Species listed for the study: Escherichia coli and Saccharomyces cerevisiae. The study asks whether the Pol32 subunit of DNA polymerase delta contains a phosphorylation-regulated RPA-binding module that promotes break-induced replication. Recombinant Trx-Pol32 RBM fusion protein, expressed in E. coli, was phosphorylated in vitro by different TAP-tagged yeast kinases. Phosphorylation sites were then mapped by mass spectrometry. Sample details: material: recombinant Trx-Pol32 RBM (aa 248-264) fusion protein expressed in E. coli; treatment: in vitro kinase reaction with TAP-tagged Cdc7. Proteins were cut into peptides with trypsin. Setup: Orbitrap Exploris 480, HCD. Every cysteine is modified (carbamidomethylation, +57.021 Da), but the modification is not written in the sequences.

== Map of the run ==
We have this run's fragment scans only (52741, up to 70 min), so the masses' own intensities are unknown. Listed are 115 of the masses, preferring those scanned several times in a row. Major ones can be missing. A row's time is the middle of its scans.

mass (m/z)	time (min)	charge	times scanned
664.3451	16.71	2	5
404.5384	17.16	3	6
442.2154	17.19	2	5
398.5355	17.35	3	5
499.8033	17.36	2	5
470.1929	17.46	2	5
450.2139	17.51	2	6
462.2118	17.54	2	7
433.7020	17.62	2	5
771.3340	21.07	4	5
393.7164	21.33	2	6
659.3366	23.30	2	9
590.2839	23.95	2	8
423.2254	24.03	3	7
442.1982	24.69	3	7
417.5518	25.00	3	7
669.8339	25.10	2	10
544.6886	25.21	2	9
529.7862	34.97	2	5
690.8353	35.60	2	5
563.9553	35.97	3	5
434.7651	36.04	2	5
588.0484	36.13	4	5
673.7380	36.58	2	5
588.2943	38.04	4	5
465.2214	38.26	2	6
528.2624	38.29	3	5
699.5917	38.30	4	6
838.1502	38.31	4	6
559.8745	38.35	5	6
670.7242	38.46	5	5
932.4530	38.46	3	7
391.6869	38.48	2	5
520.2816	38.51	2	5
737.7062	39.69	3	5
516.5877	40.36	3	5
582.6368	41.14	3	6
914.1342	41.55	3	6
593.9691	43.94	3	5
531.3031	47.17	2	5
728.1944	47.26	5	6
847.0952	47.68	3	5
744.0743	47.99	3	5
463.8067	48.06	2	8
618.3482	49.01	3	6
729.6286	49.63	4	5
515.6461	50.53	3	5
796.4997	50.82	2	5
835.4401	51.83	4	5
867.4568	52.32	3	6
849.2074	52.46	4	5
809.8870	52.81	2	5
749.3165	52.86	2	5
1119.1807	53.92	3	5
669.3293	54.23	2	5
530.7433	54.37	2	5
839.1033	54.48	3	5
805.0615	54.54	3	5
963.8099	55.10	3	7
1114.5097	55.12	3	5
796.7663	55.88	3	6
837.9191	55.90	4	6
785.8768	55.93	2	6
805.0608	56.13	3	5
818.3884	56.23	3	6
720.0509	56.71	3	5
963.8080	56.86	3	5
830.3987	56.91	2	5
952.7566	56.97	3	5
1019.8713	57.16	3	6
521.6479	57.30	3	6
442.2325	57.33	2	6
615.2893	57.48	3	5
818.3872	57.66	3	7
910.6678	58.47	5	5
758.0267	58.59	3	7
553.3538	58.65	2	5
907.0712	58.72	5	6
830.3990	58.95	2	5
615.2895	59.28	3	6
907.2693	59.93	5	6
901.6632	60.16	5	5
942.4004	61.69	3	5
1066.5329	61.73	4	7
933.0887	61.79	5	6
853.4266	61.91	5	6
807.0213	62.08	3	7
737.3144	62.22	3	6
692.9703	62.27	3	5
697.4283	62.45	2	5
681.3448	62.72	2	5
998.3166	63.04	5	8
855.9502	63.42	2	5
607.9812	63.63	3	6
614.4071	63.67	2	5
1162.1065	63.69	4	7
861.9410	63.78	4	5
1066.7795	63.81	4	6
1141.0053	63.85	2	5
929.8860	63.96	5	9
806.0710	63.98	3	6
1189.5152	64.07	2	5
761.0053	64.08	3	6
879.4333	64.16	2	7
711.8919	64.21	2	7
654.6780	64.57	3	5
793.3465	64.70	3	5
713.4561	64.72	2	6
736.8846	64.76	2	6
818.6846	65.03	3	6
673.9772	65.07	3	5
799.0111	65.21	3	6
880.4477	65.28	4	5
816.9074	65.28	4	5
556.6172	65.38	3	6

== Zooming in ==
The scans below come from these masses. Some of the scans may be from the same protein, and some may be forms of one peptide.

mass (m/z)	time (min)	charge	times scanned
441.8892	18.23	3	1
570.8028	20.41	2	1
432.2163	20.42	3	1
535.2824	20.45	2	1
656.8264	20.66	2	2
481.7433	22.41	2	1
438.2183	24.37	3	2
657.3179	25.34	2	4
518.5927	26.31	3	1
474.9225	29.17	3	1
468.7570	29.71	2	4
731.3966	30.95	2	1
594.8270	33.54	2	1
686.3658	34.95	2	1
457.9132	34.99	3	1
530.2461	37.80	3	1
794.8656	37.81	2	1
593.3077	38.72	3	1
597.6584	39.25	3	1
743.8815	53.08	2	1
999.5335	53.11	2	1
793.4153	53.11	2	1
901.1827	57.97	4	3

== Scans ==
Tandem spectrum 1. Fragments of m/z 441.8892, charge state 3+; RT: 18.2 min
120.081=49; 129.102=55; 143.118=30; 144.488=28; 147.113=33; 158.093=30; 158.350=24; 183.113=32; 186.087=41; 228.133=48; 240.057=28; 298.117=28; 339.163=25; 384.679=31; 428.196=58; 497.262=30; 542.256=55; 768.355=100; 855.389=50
Rank 1: LNAGLSPEHEEK (prob. 90%)
Source protein: Phosphoenolpyruvate-dependent phosphotransferase system (ptsP, P37177)
Fragment ions: 129.102 -> y1-H2O, 147.113 -> y1, 158.093 -> internal NA-CO, 186.087 -> internal NA, 228.133 -> b2, 339.163 -> b4-NH3, 384.679 -> y6++, 428.196 -> y7++, 542.256 -> y4, 768.355 -> y6, 855.389 -> y7

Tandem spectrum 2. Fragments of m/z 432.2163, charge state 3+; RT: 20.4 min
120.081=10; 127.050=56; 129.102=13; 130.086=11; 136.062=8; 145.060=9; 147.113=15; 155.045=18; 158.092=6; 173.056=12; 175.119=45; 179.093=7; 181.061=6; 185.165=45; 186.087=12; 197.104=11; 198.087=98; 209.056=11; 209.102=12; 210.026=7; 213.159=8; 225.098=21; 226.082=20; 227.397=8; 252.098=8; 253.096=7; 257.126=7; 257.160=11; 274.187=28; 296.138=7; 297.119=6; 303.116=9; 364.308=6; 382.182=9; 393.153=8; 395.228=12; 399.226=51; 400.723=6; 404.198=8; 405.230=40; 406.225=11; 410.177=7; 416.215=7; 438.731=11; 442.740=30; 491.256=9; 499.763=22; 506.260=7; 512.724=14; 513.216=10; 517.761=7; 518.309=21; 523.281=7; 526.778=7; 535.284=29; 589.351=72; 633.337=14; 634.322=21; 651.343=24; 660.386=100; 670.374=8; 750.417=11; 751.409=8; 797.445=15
Rank 1: D[-18.0106]GAANSHAAIMVR (prob. 85%); else other (prob. 15%)
Source protein: Phosphoenolpyruvate-dependent phosphotransferase system (ptsP, P37177)
Fragment ions: 127.050 -> a2, 155.045 -> b2, 158.092 -> y1-NH3, 175.119 -> y1, 186.087 -> internal AN, 197.104 -> internal SH-CO, 198.087 -> a3, 209.102 -> internal HA, 225.098 -> internal SH, 226.082 -> b3, 257.126 -> internal AAN, 257.160 -> y2-NH3, 274.187 -> y2, 296.138 -> internal SHA, 297.119 -> b4, 393.153 -> b5-H2O, 399.226 -> y7++, 405.230 -> y3, 410.177 -> internal ANSH, 442.740 -> y8++, 499.763 -> y9++, 518.309 -> y4, 535.284 -> y10++, 589.351 -> y5, 660.386 -> y6, 797.445 -> y7

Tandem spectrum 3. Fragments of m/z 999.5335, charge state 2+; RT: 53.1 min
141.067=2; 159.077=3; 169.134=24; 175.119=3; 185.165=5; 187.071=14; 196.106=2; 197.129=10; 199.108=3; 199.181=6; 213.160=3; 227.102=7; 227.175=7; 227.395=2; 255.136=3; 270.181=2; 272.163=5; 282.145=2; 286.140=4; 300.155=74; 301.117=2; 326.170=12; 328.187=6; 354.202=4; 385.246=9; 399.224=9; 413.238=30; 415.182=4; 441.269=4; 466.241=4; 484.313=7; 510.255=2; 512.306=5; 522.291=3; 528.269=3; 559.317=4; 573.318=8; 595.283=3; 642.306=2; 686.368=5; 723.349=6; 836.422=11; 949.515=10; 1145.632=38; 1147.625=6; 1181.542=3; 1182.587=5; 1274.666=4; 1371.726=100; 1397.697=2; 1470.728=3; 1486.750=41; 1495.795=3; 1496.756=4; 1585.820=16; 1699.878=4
Rank 1: GELLVDPEPVLLQEYQR (prob. 99%)
Source protein: Phosphoenolpyruvate-dependent phosphotransferase system (ptsP, P37177)
Fragment ions: 159.077 -> a2, 169.134 -> internal PV-CO, 175.119 -> y1, 185.165 -> internal LV-CO, 187.071 -> b2, 197.129 -> internal PV, 199.108 -> internal PE-CO, 199.181 -> internal LL-CO, 213.160 -> internal LV, 227.102 -> internal PE, 227.175 -> internal LL, 272.163 -> a3, 282.145 -> b3-H2O, 300.155 -> b3, 326.170 -> internal EPV, 328.187 -> internal LVD, 385.246 -> a4, 413.238 -> b4, 441.269 -> internal LLVD, 466.241 -> y3, 484.313 -> a5, 512.306 -> b5, 573.318 -> y9++, 595.283 -> y4, 686.368 -> y11++, 723.349 -> y5, 836.422 -> y6, 949.515 -> y7, 1145.632 -> y9, 1274.666 -> y10, 1371.726 -> y11, 1486.750 -> y12, 1585.820 -> y13

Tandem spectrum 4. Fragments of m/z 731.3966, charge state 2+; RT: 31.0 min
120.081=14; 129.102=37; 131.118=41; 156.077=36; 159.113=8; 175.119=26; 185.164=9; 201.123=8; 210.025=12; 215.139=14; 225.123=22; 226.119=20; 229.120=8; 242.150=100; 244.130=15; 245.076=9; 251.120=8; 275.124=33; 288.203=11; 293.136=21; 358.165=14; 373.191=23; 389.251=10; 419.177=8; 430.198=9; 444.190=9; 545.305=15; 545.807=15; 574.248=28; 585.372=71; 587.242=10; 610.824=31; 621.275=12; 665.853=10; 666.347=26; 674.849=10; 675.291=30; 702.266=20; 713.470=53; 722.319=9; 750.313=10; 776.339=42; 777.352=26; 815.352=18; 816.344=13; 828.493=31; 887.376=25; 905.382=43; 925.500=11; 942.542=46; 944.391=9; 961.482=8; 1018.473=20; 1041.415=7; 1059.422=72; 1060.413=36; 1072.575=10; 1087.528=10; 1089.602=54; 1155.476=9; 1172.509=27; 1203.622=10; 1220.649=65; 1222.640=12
Rank 1: LQMFNDKPVTLR (prob. 99%)
Source protein: Phosphoenolpyruvate-dependent phosphotransferase system (ptsP, P37177)
Fragment ions: 120.081 -> Imm-F, 175.119 -> y1, 201.123 -> internal VT, 215.139 -> internal TL, 225.123 -> b2-NH3, 242.150 -> b2, 244.130 -> internal DK, 288.203 -> y2, 373.191 -> b3, 389.251 -> y3, 545.305 -> y9++, 545.807 -> y9++ iso1, 585.372 -> y5, 610.824 -> y10++, 665.853 -> y11-H2O++, 666.347 -> y11-NH3++, 674.849 -> y11++, 713.470 -> y6, 828.493 -> y7, 925.500 -> y8-NH3, 942.542 -> y8, 1072.575 -> y9-NH3, 1089.602 -> y9, 1203.622 -> y10-NH3, 1220.649 -> y10

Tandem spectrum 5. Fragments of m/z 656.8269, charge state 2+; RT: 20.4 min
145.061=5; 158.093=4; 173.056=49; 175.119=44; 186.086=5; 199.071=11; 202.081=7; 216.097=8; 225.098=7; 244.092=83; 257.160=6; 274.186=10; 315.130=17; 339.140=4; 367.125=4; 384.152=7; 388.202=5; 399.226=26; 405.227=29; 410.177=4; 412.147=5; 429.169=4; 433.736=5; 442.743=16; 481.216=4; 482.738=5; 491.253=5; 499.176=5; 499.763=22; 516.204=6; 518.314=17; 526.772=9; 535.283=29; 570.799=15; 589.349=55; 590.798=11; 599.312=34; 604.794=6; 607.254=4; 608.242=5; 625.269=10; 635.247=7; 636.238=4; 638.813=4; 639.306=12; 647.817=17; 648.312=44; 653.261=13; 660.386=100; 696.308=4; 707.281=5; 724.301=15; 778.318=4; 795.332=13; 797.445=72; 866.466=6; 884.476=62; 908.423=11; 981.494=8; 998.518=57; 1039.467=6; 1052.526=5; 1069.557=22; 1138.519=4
Compared with scan 2, this peptide measures about 18.01 Da heavier. Recurring here: that scan's y4, y5, y6, y7, y7++, y8++, y9++ and y10++. Moved by the same mass: that scan's b2 to 173.056, b3 to 244.092, b4 to 315.130.
Rank 1: DGAANSHAAIMVR (prob. 99%)
Source protein: Phosphoenolpyruvate-dependent phosphotransferase system (ptsP, P37177)
Fragment ions: 145.061 -> a2, 158.093 -> y1-NH3, 173.056 -> b2, 175.119 -> y1, 186.086 -> internal AN, 202.081 -> internal NS, 216.097 -> a3, 225.098 -> internal SH, 244.092 -> b3, 257.160 -> y2-NH3, 274.186 -> y2, 315.130 -> b4, 339.140 -> internal NSH, 388.202 -> y3-NH3, 399.226 -> y7++, 405.227 -> y3, 410.177 -> internal ANSH, 412.147 -> b5-NH3, 429.169 -> b5, 433.736 -> y8-H2O++, 442.743 -> y8++, 491.253 -> y9-NH3++, 499.176 -> b6-NH3, 499.763 -> y9++, 516.204 -> b6, 518.314 -> y4, 526.772 -> y10-NH3++, 535.283 -> y10++, 570.799 -> y11++, 589.349 -> y5, 590.798 -> y12-NH3++, 599.312 -> y12++, 625.269 -> a7, 635.247 -> b7-H2O, 636.238 -> b7-NH3, 647.817 -> precursor-H2O++, 648.312 -> precursor-NH3++, 653.261 -> b7, 660.386 -> y6, 696.308 -> a8, 707.281 -> b8-NH3, 724.301 -> b8, 778.318 -> b9-NH3, 795.332 -> b9, 797.445 -> y7, 866.466 -> y8-H2O, 884.476 -> y8, 908.423 -> b10, 981.494 -> y9-NH3, 998.518 -> y9, 1039.467 -> b11, 1052.526 -> y10-NH3, 1069.557 -> y10

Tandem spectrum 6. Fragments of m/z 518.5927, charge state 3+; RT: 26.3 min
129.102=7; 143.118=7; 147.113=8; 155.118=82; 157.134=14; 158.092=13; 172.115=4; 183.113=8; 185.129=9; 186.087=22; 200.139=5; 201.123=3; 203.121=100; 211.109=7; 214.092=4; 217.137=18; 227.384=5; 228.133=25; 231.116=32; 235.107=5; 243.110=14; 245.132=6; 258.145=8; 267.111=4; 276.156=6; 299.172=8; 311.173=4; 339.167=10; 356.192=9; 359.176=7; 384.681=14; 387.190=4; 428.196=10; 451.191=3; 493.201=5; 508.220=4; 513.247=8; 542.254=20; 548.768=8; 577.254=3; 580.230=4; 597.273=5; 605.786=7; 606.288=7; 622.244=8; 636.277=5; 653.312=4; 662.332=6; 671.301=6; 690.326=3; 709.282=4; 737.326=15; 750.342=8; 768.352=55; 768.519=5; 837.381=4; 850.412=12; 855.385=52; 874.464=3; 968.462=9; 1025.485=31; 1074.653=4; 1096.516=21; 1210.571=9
Compared with scan 1, this peptide measures about 230.11 Da heavier. Shared peaks include that scan's y1, y4, y6, y6++, y7 and y7++.
Rank 1: VMLNAGLSPEHEEK (prob. 99%)
Source protein: Phosphoenolpyruvate-dependent phosphotransferase system (ptsP, P37177)
Fragment ions: 129.102 -> y1-H2O, 147.113 -> y1, 158.092 -> internal NA-CO, 183.113 -> internal LS-H2O, 186.087 -> internal NA, 200.139 -> internal LN-CO, 201.123 -> internal LS, 203.121 -> a2, 217.137 -> internal ML-CO, 228.133 -> internal LN, 231.116 -> b2, 243.110 -> internal NAG, 245.132 -> internal ML, 258.145 -> y2-H2O, 267.111 -> internal EH, 276.156 -> y2, 299.172 -> internal LNA, 356.192 -> internal LNAG, 359.176 -> internal MLN, 384.681 -> y6++, 387.190 -> y3-H2O, 428.196 -> y7++, 451.191 -> internal SPEH, 493.201 -> internal PEHE, 513.247 -> y9++, 542.254 -> y4, 548.768 -> y10++, 597.273 -> y11-NH3++, 605.786 -> y11++, 606.288 -> y11++ iso1, 622.244 -> internal PEHEE, 662.332 -> y12++, 671.301 -> y5, 750.342 -> y6-H2O, 768.352 -> y6, 837.381 -> y7-H2O, 855.385 -> y7, 968.462 -> y8, 1025.485 -> y9, 1096.516 -> y10, 1210.571 -> y11
Probably mixed in: ALITQDMSR [z=2] - 185.129 -> b2, 508.220 -> y4, 636.277 -> y5, 737.326 -> y6, 850.412 -> y7

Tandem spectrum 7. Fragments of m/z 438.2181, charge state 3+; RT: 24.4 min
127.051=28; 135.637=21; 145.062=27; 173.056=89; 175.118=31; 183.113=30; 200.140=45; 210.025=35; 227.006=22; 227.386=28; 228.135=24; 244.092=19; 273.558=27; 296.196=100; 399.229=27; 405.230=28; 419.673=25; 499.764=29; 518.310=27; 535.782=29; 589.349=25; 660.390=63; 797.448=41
Same neutral mass as scan 5, in a different charge state, but 4 min later. Recurring here: scan 5's y1, y3, y4, y5, y6, y7, y7++ and y9++.
Rank 1: DGAANSHAAIMVR (prob. 99%)
Source protein: Phosphoenolpyruvate-dependent phosphotransferase system (ptsP, P37177)
Fragment ions: 145.062 -> a2, 173.056 -> b2, 175.118 -> y1, 244.092 -> b3, 399.229 -> y7++, 405.230 -> y3, 499.764 -> y9++, 518.310 -> y4, 589.349 -> y5, 660.390 -> y6, 797.448 -> y7

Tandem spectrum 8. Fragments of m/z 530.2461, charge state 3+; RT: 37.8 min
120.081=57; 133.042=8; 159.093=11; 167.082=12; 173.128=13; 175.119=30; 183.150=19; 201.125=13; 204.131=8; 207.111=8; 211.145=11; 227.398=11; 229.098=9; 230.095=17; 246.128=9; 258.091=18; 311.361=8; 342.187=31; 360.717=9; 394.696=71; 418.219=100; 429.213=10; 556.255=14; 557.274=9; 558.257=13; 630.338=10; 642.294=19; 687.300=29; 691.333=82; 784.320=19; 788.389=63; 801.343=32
Rank 1: MPISEENPCLGWR (prob. 98%)
Source protein: Phosphoenolpyruvate-dependent phosphotransferase system (ptsP, P37177)
Fragment ions: 133.042 -> Imm-C(cam), 159.093 -> Imm-W, 173.128 -> internal IS-CO, 175.119 -> y1, 183.150 -> internal PI-CO, 201.125 -> internal IS, 211.145 -> internal PI, 229.098 -> b2, 230.095 -> internal PC-CO, 258.091 -> internal PC, 342.187 -> b3, 394.696 -> y6++, 418.219 -> y3, 429.213 -> b4, 558.257 -> b5, 687.300 -> b6, 691.333 -> y5, 784.320 -> b7-NH3, 788.389 -> y6, 801.343 -> b7

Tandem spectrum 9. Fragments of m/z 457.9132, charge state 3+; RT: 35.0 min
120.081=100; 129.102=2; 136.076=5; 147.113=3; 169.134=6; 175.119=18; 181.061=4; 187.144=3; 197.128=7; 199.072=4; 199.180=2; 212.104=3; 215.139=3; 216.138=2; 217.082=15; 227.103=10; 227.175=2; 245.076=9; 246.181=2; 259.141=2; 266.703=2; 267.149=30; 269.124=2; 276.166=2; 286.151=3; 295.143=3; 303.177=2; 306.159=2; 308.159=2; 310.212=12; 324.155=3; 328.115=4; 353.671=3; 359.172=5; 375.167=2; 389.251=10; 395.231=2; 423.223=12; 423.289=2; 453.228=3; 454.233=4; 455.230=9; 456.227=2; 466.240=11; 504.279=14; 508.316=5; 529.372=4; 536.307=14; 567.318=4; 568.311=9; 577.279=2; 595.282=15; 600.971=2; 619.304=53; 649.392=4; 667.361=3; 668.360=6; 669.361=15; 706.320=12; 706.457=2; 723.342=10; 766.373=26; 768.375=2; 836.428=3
Compared with scan 3, this peptide measures about 626.33 Da lighter. Shared peaks include scan 3's y1, y3, y4, y5 and y6.
Rank 1: PEPVLLQEYQR (prob. 99%)
Source protein: Phosphoenolpyruvate-dependent phosphotransferase system (ptsP, P37177)
Fragment ions: 136.076 -> Imm-Y, 175.119 -> y1, 227.103 -> b2, 286.151 -> y2-NH3, 303.177 -> y2, 310.212 -> internal PVL, 324.155 -> b3, 395.231 -> a4, 423.223 -> b4, 466.240 -> y3, 508.316 -> a5, 536.307 -> b5, 595.282 -> y4, 649.392 -> b6, 706.320 -> y5-NH3, 723.342 -> y5, 836.428 -> y6

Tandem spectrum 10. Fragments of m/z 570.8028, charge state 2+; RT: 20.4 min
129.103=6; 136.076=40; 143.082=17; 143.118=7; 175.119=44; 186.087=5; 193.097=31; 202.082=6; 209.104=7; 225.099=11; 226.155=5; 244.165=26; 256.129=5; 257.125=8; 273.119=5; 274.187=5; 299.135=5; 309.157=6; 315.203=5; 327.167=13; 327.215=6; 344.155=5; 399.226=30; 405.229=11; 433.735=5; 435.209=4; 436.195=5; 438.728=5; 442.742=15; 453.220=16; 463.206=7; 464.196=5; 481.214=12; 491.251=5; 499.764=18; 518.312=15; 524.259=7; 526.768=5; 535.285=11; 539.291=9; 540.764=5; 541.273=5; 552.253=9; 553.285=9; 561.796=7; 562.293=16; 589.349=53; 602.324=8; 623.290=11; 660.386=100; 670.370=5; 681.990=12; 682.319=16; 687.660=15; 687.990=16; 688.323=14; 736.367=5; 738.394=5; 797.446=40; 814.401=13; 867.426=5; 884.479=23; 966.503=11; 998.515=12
Relative to scan 7, this peptide measures about 172.04 Da lighter. Shared peaks include that scan's y1, y3, y4, y5, y6, y7, y7++ and y9++.
Rank 1: AANSHAAIMVR (prob. 99%)
Source protein: Phosphoenolpyruvate-dependent phosphotransferase system (ptsP, P37177)
Fragment ions: 143.082 -> b2, 175.119 -> y1, 186.087 -> internal AN, 202.082 -> internal NS, 209.104 -> internal HA, 225.099 -> internal SH, 257.125 -> b3, 273.119 -> internal ANS, 274.187 -> y2, 344.155 -> b4, 399.226 -> y7++, 405.229 -> y3, 433.735 -> y8-H2O++, 442.742 -> y8++, 453.220 -> a5, 463.206 -> b5-H2O, 481.214 -> b5, 491.251 -> y9-NH3++, 499.764 -> y9++, 518.312 -> y4, 524.259 -> a6, 526.768 -> y10-NH3++, 535.285 -> y10++, 552.253 -> b6, 561.796 -> precursor-H2O++, 562.293 -> precursor-NH3++, 589.349 -> y5, 623.290 -> b7, 660.386 -> y6, 736.367 -> b8, 797.446 -> y7, 884.479 -> y8, 998.515 -> y9

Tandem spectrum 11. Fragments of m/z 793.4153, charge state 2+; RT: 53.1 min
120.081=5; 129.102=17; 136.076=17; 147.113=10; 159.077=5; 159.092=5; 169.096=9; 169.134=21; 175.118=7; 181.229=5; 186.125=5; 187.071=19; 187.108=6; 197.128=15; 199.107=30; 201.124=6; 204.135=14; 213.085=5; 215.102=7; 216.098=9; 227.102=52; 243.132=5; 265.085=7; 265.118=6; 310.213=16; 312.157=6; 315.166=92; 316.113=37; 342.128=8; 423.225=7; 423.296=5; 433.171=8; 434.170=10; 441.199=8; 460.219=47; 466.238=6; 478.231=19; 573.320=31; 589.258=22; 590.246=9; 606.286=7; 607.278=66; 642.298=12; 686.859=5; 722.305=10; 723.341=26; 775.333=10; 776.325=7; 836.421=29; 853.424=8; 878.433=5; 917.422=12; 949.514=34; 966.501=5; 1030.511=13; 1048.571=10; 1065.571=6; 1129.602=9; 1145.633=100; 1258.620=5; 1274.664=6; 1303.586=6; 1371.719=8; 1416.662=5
Relative to scan 9, this peptide measures about 214.10 Da heavier. Shared peaks include scan 9's y1, y3, y5 and y6. Shifted by that mass: that scan's b2 to 441.199 (b4 here).
Rank 1: VDPEPVLLQEYQR (prob. 99%)
Source protein: Phosphoenolpyruvate-dependent phosphotransferase system (ptsP, P37177)
Fragment ions: 136.076 -> Imm-Y, 175.118 -> y1, 187.108 -> a2, 215.102 -> b2, 310.213 -> internal PVL, 312.157 -> b3, 342.128 -> internal DPE, 423.225 -> internal PEPV, 423.296 -> internal PVLL, 441.199 -> b4, 466.238 -> y3, 573.320 -> y9++, 723.341 -> y5, 836.421 -> y6, 949.514 -> y7, 1048.571 -> y8, 1145.633 -> y9, 1274.664 -> y10, 1371.719 -> y11

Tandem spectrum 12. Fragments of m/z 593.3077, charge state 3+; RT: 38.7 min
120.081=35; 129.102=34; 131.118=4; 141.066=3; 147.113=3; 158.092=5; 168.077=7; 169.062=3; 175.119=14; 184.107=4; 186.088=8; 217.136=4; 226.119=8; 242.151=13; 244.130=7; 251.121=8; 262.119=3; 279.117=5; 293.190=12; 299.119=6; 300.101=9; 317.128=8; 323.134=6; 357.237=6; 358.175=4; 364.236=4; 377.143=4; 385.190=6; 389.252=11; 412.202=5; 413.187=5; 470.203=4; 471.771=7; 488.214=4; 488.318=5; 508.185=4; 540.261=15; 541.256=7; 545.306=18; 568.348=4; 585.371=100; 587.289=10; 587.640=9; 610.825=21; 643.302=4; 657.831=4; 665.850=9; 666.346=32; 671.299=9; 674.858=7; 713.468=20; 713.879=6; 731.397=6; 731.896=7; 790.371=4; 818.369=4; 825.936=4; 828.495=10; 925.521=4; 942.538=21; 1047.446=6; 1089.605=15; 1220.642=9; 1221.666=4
Relative to scan 4, the neutral mass is about 316.12 Da heavier. Shared peaks include scan 4's y6, y7, y8, y9, y9++, y10, y10++ and y11++.
Rank 1: QGMLQMFNDKPVTLR (prob. 99%)
Source protein: Phosphoenolpyruvate-dependent phosphotransferase system (ptsP, P37177)
Fragment ions: 120.081 -> Imm-F, 158.092 -> a2, 168.077 -> b2-H2O, 169.062 -> b2-NH3, 175.119 -> y1, 186.088 -> b2, 242.151 -> internal LQ, 244.130 -> internal DK, 251.121 -> internal MF-CO, 262.119 -> internal FN, 279.117 -> internal MF, 293.190 -> y5++, 299.119 -> b3-H2O, 300.101 -> b3-NH3, 317.128 -> b3, 357.237 -> y6++, 358.175 -> internal NDK, 377.143 -> internal FND, 389.252 -> y3, 412.202 -> b4-H2O, 413.187 -> b4-NH3, 471.771 -> y8++, 488.318 -> y4, 508.185 -> internal MFND, 540.261 -> b5-H2O, 545.306 -> y9++, 568.348 -> y5-NH3, 585.371 -> y5, 610.825 -> y10++, 665.850 -> y11-H2O++, 666.346 -> y11-NH3++, 671.299 -> b6-H2O, 674.858 -> y11++, 713.468 -> y6, 731.397 -> y12++, 731.896 -> y12++ iso1, 818.369 -> b7-H2O, 828.495 -> y7, 942.538 -> y8, 1047.446 -> b9-H2O, 1089.605 -> y9, 1220.642 -> y10

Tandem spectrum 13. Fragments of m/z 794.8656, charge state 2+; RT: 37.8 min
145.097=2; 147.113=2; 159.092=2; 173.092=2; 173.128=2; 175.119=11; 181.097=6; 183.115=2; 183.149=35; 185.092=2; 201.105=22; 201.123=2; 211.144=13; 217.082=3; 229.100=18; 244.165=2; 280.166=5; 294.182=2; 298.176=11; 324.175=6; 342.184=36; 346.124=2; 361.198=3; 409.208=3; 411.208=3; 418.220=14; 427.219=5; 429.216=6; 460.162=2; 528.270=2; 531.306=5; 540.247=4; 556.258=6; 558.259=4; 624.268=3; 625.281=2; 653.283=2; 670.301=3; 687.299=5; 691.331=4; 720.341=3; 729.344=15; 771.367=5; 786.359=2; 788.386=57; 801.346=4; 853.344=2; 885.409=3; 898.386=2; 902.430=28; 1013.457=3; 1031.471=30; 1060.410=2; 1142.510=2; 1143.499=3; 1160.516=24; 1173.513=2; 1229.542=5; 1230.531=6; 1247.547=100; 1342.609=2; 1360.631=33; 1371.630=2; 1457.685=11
The same neutral mass as scan 8, in a different charge state and at about the same time. Recurring here: scan 8's b4, b5, b6, b7, y1, y3, y5 and y6.
Rank 1: MPISEENPCLGWR (prob. 99%)
Source protein: Phosphoenolpyruvate-dependent phosphotransferase system (ptsP, P37177)
Fragment ions: 159.092 -> Imm-W, 173.128 -> internal IS-CO, 175.119 -> y1, 183.149 -> internal PI-CO, 201.105 -> a2, 201.123 -> internal IS, 211.144 -> internal PI, 217.082 -> internal SE, 229.100 -> b2, 280.166 -> internal PIS-H2O, 298.176 -> internal PIS, 324.175 -> b3-H2O, 342.184 -> b3, 346.124 -> internal SEE, 361.198 -> y2, 411.208 -> b4-H2O, 418.220 -> y3, 427.219 -> internal PISE, 429.216 -> b4, 531.306 -> y4, 540.247 -> b5-H2O, 556.258 -> internal PISEE, 558.259 -> b5, 670.301 -> internal PISEEN, 687.299 -> b6, 691.331 -> y5, 720.341 -> y12-H2O++, 729.344 -> y12++, 771.367 -> y6-NH3, 786.359 -> precursor-NH3++, 788.386 -> y6, 801.346 -> b7, 885.409 -> y7-NH3, 902.430 -> y7, 1013.457 -> y8-H2O, 1031.471 -> y8, 1142.510 -> y9-H2O, 1160.516 -> y9, 1229.542 -> y10-H2O, 1247.547 -> y10, 1342.609 -> y11-H2O, 1360.631 -> y11, 1457.685 -> y12

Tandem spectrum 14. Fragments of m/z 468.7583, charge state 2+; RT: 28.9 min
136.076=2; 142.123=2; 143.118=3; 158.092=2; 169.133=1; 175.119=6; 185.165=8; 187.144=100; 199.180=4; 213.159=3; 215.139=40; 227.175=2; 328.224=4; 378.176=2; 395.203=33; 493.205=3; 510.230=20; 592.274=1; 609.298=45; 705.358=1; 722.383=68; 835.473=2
Rank 1: TLIVDGYR (prob. 90%)
Source protein: Phosphoenolpyruvate-dependent phosphotransferase system (ptsP, P37177)
Fragment ions: 136.076 -> Imm-Y, 158.092 -> y1-NH3, 175.119 -> y1, 185.165 -> internal IV-CO, 187.144 -> a2, 199.180 -> internal LI-CO, 213.159 -> internal IV, 215.139 -> b2, 227.175 -> internal LI, 328.224 -> b3, 378.176 -> y3-NH3, 395.203 -> y3, 493.205 -> y4-NH3, 510.230 -> y4, 592.274 -> y5-NH3, 609.298 -> y5, 705.358 -> y6-NH3, 722.383 -> y6, 835.473 -> y7

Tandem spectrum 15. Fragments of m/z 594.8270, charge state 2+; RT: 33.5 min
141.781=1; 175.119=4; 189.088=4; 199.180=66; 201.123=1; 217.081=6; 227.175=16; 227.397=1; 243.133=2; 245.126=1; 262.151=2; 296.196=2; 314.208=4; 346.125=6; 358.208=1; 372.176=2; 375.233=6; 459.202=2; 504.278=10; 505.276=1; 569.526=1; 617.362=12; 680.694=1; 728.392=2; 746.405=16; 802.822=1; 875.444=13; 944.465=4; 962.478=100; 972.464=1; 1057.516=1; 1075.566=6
Rank 1: LISEEIELSR (prob. 99%)
Source protein: Phosphoenolpyruvate-dependent phosphotransferase system (ptsP, P37177)
Fragment ions: 175.119 -> y1, 189.088 -> internal SE-CO, 199.180 -> a2, 201.123 -> internal IS, 217.081 -> internal SE, 227.175 -> b2, 243.133 -> internal EI, 245.126 -> y2-NH3, 262.151 -> y2, 296.196 -> b3-H2O, 314.208 -> b3, 346.125 -> internal SEE, 358.208 -> y3-NH3, 372.176 -> internal EEI, 375.233 -> y3, 504.278 -> y4, 617.362 -> y5, 728.392 -> y6-H2O, 746.405 -> y6, 875.444 -> y7, 944.465 -> y8-H2O, 962.478 -> y8, 1075.566 -> y9

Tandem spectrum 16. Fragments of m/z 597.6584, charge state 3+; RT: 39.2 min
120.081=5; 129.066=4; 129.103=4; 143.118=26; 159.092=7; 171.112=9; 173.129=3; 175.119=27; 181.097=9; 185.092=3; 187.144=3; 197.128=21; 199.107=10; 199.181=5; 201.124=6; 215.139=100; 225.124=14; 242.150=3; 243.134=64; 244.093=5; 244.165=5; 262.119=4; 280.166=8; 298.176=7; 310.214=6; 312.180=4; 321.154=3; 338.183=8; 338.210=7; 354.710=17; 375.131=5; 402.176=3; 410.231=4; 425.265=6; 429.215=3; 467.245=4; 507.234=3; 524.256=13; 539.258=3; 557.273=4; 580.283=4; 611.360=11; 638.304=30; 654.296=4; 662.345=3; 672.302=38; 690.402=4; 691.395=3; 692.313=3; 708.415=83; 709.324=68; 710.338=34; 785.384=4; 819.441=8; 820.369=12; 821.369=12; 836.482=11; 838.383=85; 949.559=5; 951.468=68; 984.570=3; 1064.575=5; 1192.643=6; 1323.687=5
Rank 1: GIPTVMGADIQPSVLHR (prob. 99%)
Source protein: Phosphoenolpyruvate-dependent phosphotransferase system (ptsP, P37177)
Fragment ions: 143.118 -> a2, 171.112 -> b2, 175.119 -> y1, 244.093 -> internal GAD, 280.166 -> internal PTV-H2O, 298.176 -> internal PTV, 312.180 -> y2, 354.710 -> y6++, 375.131 -> internal MGAD, 410.231 -> y7-NH3++, 425.265 -> y3, 429.215 -> internal PTVM, 557.273 -> internal PTVMGA, 611.360 -> y5, 662.345 -> y12++, 690.402 -> y6-H2O, 691.395 -> y6-NH3, 708.415 -> y6, 819.441 -> y7-NH3, 836.482 -> y7, 949.559 -> y8, 1064.575 -> y9, 1192.643 -> y11, 1323.687 -> y12

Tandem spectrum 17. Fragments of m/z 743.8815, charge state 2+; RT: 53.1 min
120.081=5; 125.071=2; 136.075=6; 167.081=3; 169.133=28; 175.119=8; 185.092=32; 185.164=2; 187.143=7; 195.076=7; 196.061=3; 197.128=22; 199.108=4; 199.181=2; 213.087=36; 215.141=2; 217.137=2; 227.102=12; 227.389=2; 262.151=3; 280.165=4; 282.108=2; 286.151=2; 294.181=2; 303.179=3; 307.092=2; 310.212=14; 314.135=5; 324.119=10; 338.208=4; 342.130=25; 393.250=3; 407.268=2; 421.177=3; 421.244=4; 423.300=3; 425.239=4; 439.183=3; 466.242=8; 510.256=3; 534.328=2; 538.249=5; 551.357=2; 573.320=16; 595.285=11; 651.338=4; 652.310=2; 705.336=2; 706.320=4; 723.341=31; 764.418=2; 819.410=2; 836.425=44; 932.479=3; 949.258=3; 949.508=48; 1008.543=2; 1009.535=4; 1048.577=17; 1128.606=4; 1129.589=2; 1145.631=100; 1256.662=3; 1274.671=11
Against scan 11, the neutral mass is about 99.07 Da lighter. The peaks in common include that scan's y3, y5, y6, y7, y8, y9, y9++ and y10. Shifted by that mass: that scan's b3 to 213.087 (b2 here), b4 to 342.130 (b3 here).
Rank 1: DPEPVLLQEYQR (prob. 99%)
Source protein: Phosphoenolpyruvate-dependent phosphotransferase system (ptsP, P37177)
Fragment ions: 136.075 -> Imm-Y, 169.133 -> internal PV-CO, 175.119 -> y1, 185.092 -> a2, 195.076 -> b2-H2O, 197.128 -> internal PV, 199.108 -> internal PE-CO, 213.087 -> b2, 227.102 -> internal PE, 286.151 -> y2-NH3, 303.179 -> y2, 310.212 -> internal PVL, 314.135 -> a3, 324.119 -> b3-H2O, 342.130 -> b3, 421.177 -> b4-H2O, 423.300 -> internal PVLL, 439.183 -> b4, 466.242 -> y3, 510.256 -> a5, 538.249 -> b5, 551.357 -> internal PVLLQ, 573.320 -> y9++, 595.285 -> y4, 651.338 -> b6, 705.336 -> y5-H2O, 706.320 -> y5-NH3, 723.341 -> y5, 764.418 -> b7, 836.425 -> y6, 932.479 -> y7-NH3, 949.508 -> y7, 1048.577 -> y8, 1128.606 -> y9-NH3, 1145.631 -> y9, 1256.662 -> y10-H2O, 1274.671 -> y10

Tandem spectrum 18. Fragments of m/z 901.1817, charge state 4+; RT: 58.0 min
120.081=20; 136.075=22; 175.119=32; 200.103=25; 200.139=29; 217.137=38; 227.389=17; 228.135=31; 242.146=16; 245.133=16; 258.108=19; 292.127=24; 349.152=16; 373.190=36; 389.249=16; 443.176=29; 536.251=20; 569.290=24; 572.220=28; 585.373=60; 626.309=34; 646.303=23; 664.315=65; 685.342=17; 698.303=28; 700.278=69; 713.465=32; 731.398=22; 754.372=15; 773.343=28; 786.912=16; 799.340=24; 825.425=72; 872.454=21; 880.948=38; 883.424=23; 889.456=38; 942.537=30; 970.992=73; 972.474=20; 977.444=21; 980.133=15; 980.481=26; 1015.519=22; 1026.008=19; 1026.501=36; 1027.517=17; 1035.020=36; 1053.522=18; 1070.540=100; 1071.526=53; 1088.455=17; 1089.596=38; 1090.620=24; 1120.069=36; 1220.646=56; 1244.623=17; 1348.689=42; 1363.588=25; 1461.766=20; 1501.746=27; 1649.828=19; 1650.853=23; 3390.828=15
Relative to scan 12, this peptide measures about 1823.80 Da heavier. Shared peaks include that scan's y1, y3, y5, y6, y8, y9, y10 and y12++.
Rank 1: MLQSGFPSEEEQVAQYQGMLQMFNDKPVTLR (prob. 99%)
Source protein: Phosphoenolpyruvate-dependent phosphotransferase system (ptsP, P37177)
Fragment ions: 120.081 -> Imm-F, 136.075 -> Imm-Y, 175.119 -> y1, 200.103 -> internal AQ, 200.139 -> internal QV-CO, 217.137 -> a2, 228.135 -> internal QV, 245.133 -> b2, 258.108 -> internal EQ, 292.127 -> internal QY, 349.152 -> internal YQG, 373.190 -> b3, 389.249 -> y3, 443.176 -> internal PSEE, 572.220 -> internal PSEEE, 585.373 -> y5, 646.303 -> b6-H2O, 664.315 -> b6, 700.278 -> internal PSEEEQ, 713.465 -> y6, 731.398 -> y12++, 825.425 -> y14++, 880.948 -> y15-NH3++, 889.456 -> y15++, 942.537 -> y8, 970.992 -> y16++, 977.444 -> b9, 980.133 -> y25+++, 1026.008 -> y17-H2O++, 1026.501 -> y17-NH3++, 1035.020 -> y17++, 1070.540 -> y18++, 1088.455 -> b10-H2O, 1089.596 -> y9, 1120.069 -> y19++, 1220.646 -> y10, 1348.689 -> y11, 1363.588 -> b12, 1461.766 -> y12, 1649.828 -> y14

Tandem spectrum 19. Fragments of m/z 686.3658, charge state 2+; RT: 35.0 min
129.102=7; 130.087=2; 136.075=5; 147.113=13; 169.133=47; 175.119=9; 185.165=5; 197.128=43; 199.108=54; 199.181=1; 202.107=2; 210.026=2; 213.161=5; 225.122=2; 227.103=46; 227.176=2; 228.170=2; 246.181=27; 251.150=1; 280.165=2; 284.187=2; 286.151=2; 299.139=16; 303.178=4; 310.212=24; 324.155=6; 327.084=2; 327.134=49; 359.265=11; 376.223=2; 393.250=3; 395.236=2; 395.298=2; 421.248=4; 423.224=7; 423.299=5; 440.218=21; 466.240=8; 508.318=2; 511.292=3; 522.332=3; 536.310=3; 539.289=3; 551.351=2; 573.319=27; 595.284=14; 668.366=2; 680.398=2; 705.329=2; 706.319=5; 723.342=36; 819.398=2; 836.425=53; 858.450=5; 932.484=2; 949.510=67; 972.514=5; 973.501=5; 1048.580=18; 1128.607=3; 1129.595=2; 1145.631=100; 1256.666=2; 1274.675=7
The same neutral mass as scan 9, at another charge and at about the same time. Recurring here: scan 9's b4, b5, y1, y2, y3, y4, y5 and y6.
Rank 1: PEPVLLQEYQR (prob. 99%)
Source protein: Phosphoenolpyruvate-dependent phosphotransferase system (ptsP, P37177)
Fragment ions: 136.075 -> Imm-Y, 169.133 -> internal PV-CO, 175.119 -> y1, 185.165 -> internal VL-CO, 197.128 -> internal PV, 199.108 -> a2, 199.181 -> internal LL-CO, 213.161 -> internal VL, 227.103 -> b2, 227.176 -> internal LL, 286.151 -> y2-NH3, 303.178 -> y2, 310.212 -> internal PVL, 324.155 -> b3, 423.224 -> b4, 423.299 -> internal PVLL, 466.240 -> y3, 536.310 -> b5, 551.351 -> internal PVLLQ, 573.319 -> y9++, 595.284 -> y4, 680.398 -> internal PVLLQE, 705.329 -> y5-H2O, 706.319 -> y5-NH3, 723.342 -> y5, 819.398 -> y6-NH3, 836.425 -> y6, 932.484 -> y7-NH3, 949.510 -> y7, 1048.580 -> y8, 1128.607 -> y9-NH3, 1145.631 -> y9, 1256.666 -> y10-H2O, 1274.675 -> y10

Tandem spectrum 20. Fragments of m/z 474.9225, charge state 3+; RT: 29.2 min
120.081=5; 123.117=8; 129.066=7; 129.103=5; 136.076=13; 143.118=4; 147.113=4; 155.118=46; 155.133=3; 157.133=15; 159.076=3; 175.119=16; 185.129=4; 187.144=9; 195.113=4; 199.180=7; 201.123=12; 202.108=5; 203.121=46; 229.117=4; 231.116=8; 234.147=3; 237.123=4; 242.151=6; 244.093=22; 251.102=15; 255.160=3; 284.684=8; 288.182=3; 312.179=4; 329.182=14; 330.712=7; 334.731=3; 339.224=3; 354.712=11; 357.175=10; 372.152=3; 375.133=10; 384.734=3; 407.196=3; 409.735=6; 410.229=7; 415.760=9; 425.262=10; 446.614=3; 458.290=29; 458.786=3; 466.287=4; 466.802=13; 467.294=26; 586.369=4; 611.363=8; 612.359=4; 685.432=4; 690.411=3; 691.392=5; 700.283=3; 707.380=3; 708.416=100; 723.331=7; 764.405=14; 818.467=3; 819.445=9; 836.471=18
Relative to scan 16, the neutral mass is about 368.21 Da lighter. Recurring here: that scan's y1, y2, y3, y5, y6, y6++ and y7.
Rank 1: VMGADIQPSVLHR (prob. 99%)
Source protein: Phosphoenolpyruvate-dependent phosphotransferase system (ptsP, P37177)
Fragment ions: 175.119 -> y1, 203.121 -> a2, 231.116 -> b2, 244.093 -> internal GAD, 312.179 -> y2, 354.712 -> y6++, 357.175 -> internal DIQ, 375.133 -> internal MGAD, 409.735 -> y7-H2O++, 410.229 -> y7-NH3++, 425.262 -> y3, 611.363 -> y5, 690.411 -> y6-H2O, 691.392 -> y6-NH3, 708.416 -> y6, 818.467 -> y7-H2O, 819.445 -> y7-NH3, 836.471 -> y7

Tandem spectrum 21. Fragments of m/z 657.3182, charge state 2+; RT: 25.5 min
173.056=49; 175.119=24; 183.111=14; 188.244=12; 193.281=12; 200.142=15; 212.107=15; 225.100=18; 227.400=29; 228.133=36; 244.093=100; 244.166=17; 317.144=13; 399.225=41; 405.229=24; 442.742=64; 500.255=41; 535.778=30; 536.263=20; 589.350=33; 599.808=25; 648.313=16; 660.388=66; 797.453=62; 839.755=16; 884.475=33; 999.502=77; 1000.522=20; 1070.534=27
Against scan 5, this peptide measures about 0.98 Da heavier. Shared peaks include scan 5's y1, y3, y5, y6, y7, y7++, y8 and y8++. Moved by the same mass, divided by the ion's charge: that scan's y9 to 999.502, y9++ to 500.255, y10 to 1070.534, y10++ to 535.778, y12++ to 599.808.
Rank 1: DGAAN[+0.9840]SHAAIMVR (prob. 99%)
Source protein: Phosphoenolpyruvate-dependent phosphotransferase system (ptsP, P37177)
Fragment ions: 173.056 -> b2, 175.119 -> y1, 225.100 -> internal SH, 244.093 -> b3, 399.225 -> y7++, 405.229 -> y3, 442.742 -> y8++, 500.255 -> y9++, 535.778 -> y10++, 589.350 -> y5, 599.808 -> y12++, 648.313 -> precursor-H2O++, 660.388 -> y6, 797.453 -> y7, 884.475 -> y8, 999.502 -> y9, 1070.534 -> y10

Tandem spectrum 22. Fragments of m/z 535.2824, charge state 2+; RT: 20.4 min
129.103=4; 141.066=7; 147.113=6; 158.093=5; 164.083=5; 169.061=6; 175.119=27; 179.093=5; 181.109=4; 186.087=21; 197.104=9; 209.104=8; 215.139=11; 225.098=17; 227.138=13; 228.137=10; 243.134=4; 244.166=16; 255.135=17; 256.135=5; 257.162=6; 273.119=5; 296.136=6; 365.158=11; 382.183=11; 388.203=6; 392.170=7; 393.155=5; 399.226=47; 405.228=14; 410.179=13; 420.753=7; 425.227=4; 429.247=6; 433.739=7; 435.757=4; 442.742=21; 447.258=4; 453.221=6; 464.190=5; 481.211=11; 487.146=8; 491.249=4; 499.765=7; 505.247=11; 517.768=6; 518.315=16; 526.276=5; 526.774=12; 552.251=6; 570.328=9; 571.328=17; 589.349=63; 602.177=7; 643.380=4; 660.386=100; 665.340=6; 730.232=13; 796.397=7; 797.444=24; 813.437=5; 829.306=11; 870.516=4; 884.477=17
Relative to scan 10, this peptide measures about 71.04 Da lighter. Shared peaks include scan 10's y4, y5, y6, y7, y7++, y8, y8++ and y9++. Moved by the same mass: scan 10's b3 to 186.087 (b2 here), b4 to 273.119 (b3 here), b5 to 410.179 (b4 here), b6 to 481.211 (b5 here), b7 to 552.251 (b6 here).
Rank 1: ANSHAAIMVR (prob. 99%)
Source protein: Phosphoenolpyruvate-dependent phosphotransferase system (ptsP, P37177)
Fragment ions: 158.093 -> a2, 169.061 -> b2-NH3, 175.119 -> y1, 181.109 -> internal HA-CO, 186.087 -> b2, 197.104 -> internal SH-CO, 209.104 -> internal HA, 225.098 -> internal SH, 257.162 -> y2-NH3, 273.119 -> b3, 296.136 -> internal SHA, 382.183 -> a4, 388.203 -> y3-NH3, 392.170 -> b4-H2O, 393.155 -> b4-NH3, 399.226 -> y7++, 405.228 -> y3, 410.179 -> b4, 433.739 -> y8-H2O++, 442.742 -> y8++, 453.221 -> a5, 464.190 -> b5-NH3, 481.211 -> b5, 491.249 -> y9-NH3++, 499.765 -> y9++, 518.315 -> y4, 526.276 -> precursor-H2O++, 526.774 -> precursor-NH3++, 552.251 -> b6, 589.349 -> y5, 660.386 -> y6, 665.340 -> b7, 797.444 -> y7, 884.477 -> y8

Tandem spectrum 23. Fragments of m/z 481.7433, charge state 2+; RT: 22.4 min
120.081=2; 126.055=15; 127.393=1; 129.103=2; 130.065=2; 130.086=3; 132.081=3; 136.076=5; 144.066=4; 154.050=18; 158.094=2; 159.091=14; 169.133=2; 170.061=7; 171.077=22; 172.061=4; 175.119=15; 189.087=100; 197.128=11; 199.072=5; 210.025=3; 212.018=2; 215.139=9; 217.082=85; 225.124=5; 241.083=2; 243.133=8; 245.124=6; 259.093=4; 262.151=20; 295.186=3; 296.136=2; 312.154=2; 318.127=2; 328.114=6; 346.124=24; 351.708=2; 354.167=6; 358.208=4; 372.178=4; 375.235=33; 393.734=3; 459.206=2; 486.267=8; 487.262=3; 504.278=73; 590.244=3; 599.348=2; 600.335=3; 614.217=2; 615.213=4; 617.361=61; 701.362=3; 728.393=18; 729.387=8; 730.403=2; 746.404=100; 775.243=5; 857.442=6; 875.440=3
Compared with scan 15, this peptide measures about 226.17 Da lighter. The peaks in common include scan 15's y1, y2, y3, y4, y5, y6 and y7.
Rank 1: SEEIELSR (prob. 99%)
Source protein: Phosphoenolpyruvate-dependent phosphotransferase system (ptsP, P37177)
Fragment ions: 158.094 -> y1-NH3, 175.119 -> y1, 189.087 -> a2, 199.072 -> b2-H2O, 215.139 -> internal EI-CO, 217.082 -> b2, 225.124 -> internal EI-H2O, 241.083 -> internal EE-H2O, 243.133 -> internal EI, 245.124 -> y2-NH3, 259.093 -> internal EE, 262.151 -> y2, 318.127 -> a3, 328.114 -> b3-H2O, 346.124 -> b3, 354.167 -> internal EEI-H2O, 358.208 -> y3-NH3, 372.178 -> internal EEI, 375.235 -> y3, 459.206 -> b4, 486.267 -> y4-H2O, 504.278 -> y4, 599.348 -> y5-H2O, 600.335 -> y5-NH3, 617.361 -> y5, 728.393 -> y6-H2O, 746.404 -> y6, 857.442 -> y7-H2O, 875.440 -> y7

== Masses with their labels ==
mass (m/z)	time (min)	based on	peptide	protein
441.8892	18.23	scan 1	LNAGLSPEHEEK	ptsP
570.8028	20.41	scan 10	AANSHAAIMVR	ptsP
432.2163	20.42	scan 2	D[-18.0106]GAANSHAAIMVR	ptsP
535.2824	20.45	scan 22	ANSHAAIMVR	ptsP
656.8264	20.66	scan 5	DGAANSHAAIMVR	ptsP
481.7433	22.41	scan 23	SEEIELSR	ptsP
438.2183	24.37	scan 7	DGAANSHAAIMVR	ptsP
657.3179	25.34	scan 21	DGAAN[+0.9840]SHAAIMVR	ptsP
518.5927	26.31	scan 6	VMLNAGLSPEHEEK	ptsP
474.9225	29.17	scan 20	VMGADIQPSVLHR	ptsP
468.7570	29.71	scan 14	TLIVDGYR	ptsP
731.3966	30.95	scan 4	LQMFNDKPVTLR	ptsP
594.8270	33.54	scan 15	LISEEIELSR	ptsP
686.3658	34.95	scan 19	PEPVLLQEYQR	ptsP
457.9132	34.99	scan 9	PEPVLLQEYQR	ptsP
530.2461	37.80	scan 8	MPISEENPCLGWR	ptsP
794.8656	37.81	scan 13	MPISEENPCLGWR	ptsP
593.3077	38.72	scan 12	QGMLQMFNDKPVTLR	ptsP
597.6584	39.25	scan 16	GIPTVMGADIQPSVLHR	ptsP
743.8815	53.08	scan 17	DPEPVLLQEYQR	ptsP
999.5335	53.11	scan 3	GELLVDPEPVLLQEYQR	ptsP
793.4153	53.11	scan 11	VDPEPVLLQEYQR	ptsP
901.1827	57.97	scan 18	MLQSGFPSEEEQVAQYQGMLQMFNDKPVTLR	ptsP

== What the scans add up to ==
- Scans 1, 2, 3, 4, 5, 6, 7, 8, 9, 10, 11, 12, 13, 14, 15, 16, 17, 18, 19, 20, 21, 22 and 23: 18 peptides of Phosphoenolpyruvate-dependent phosphotransferase system (ptsP, P37177). These scans cover residues 350-362, 365-381, 383-417, 437-450, 468-498 and 511-523 of its 748 residues.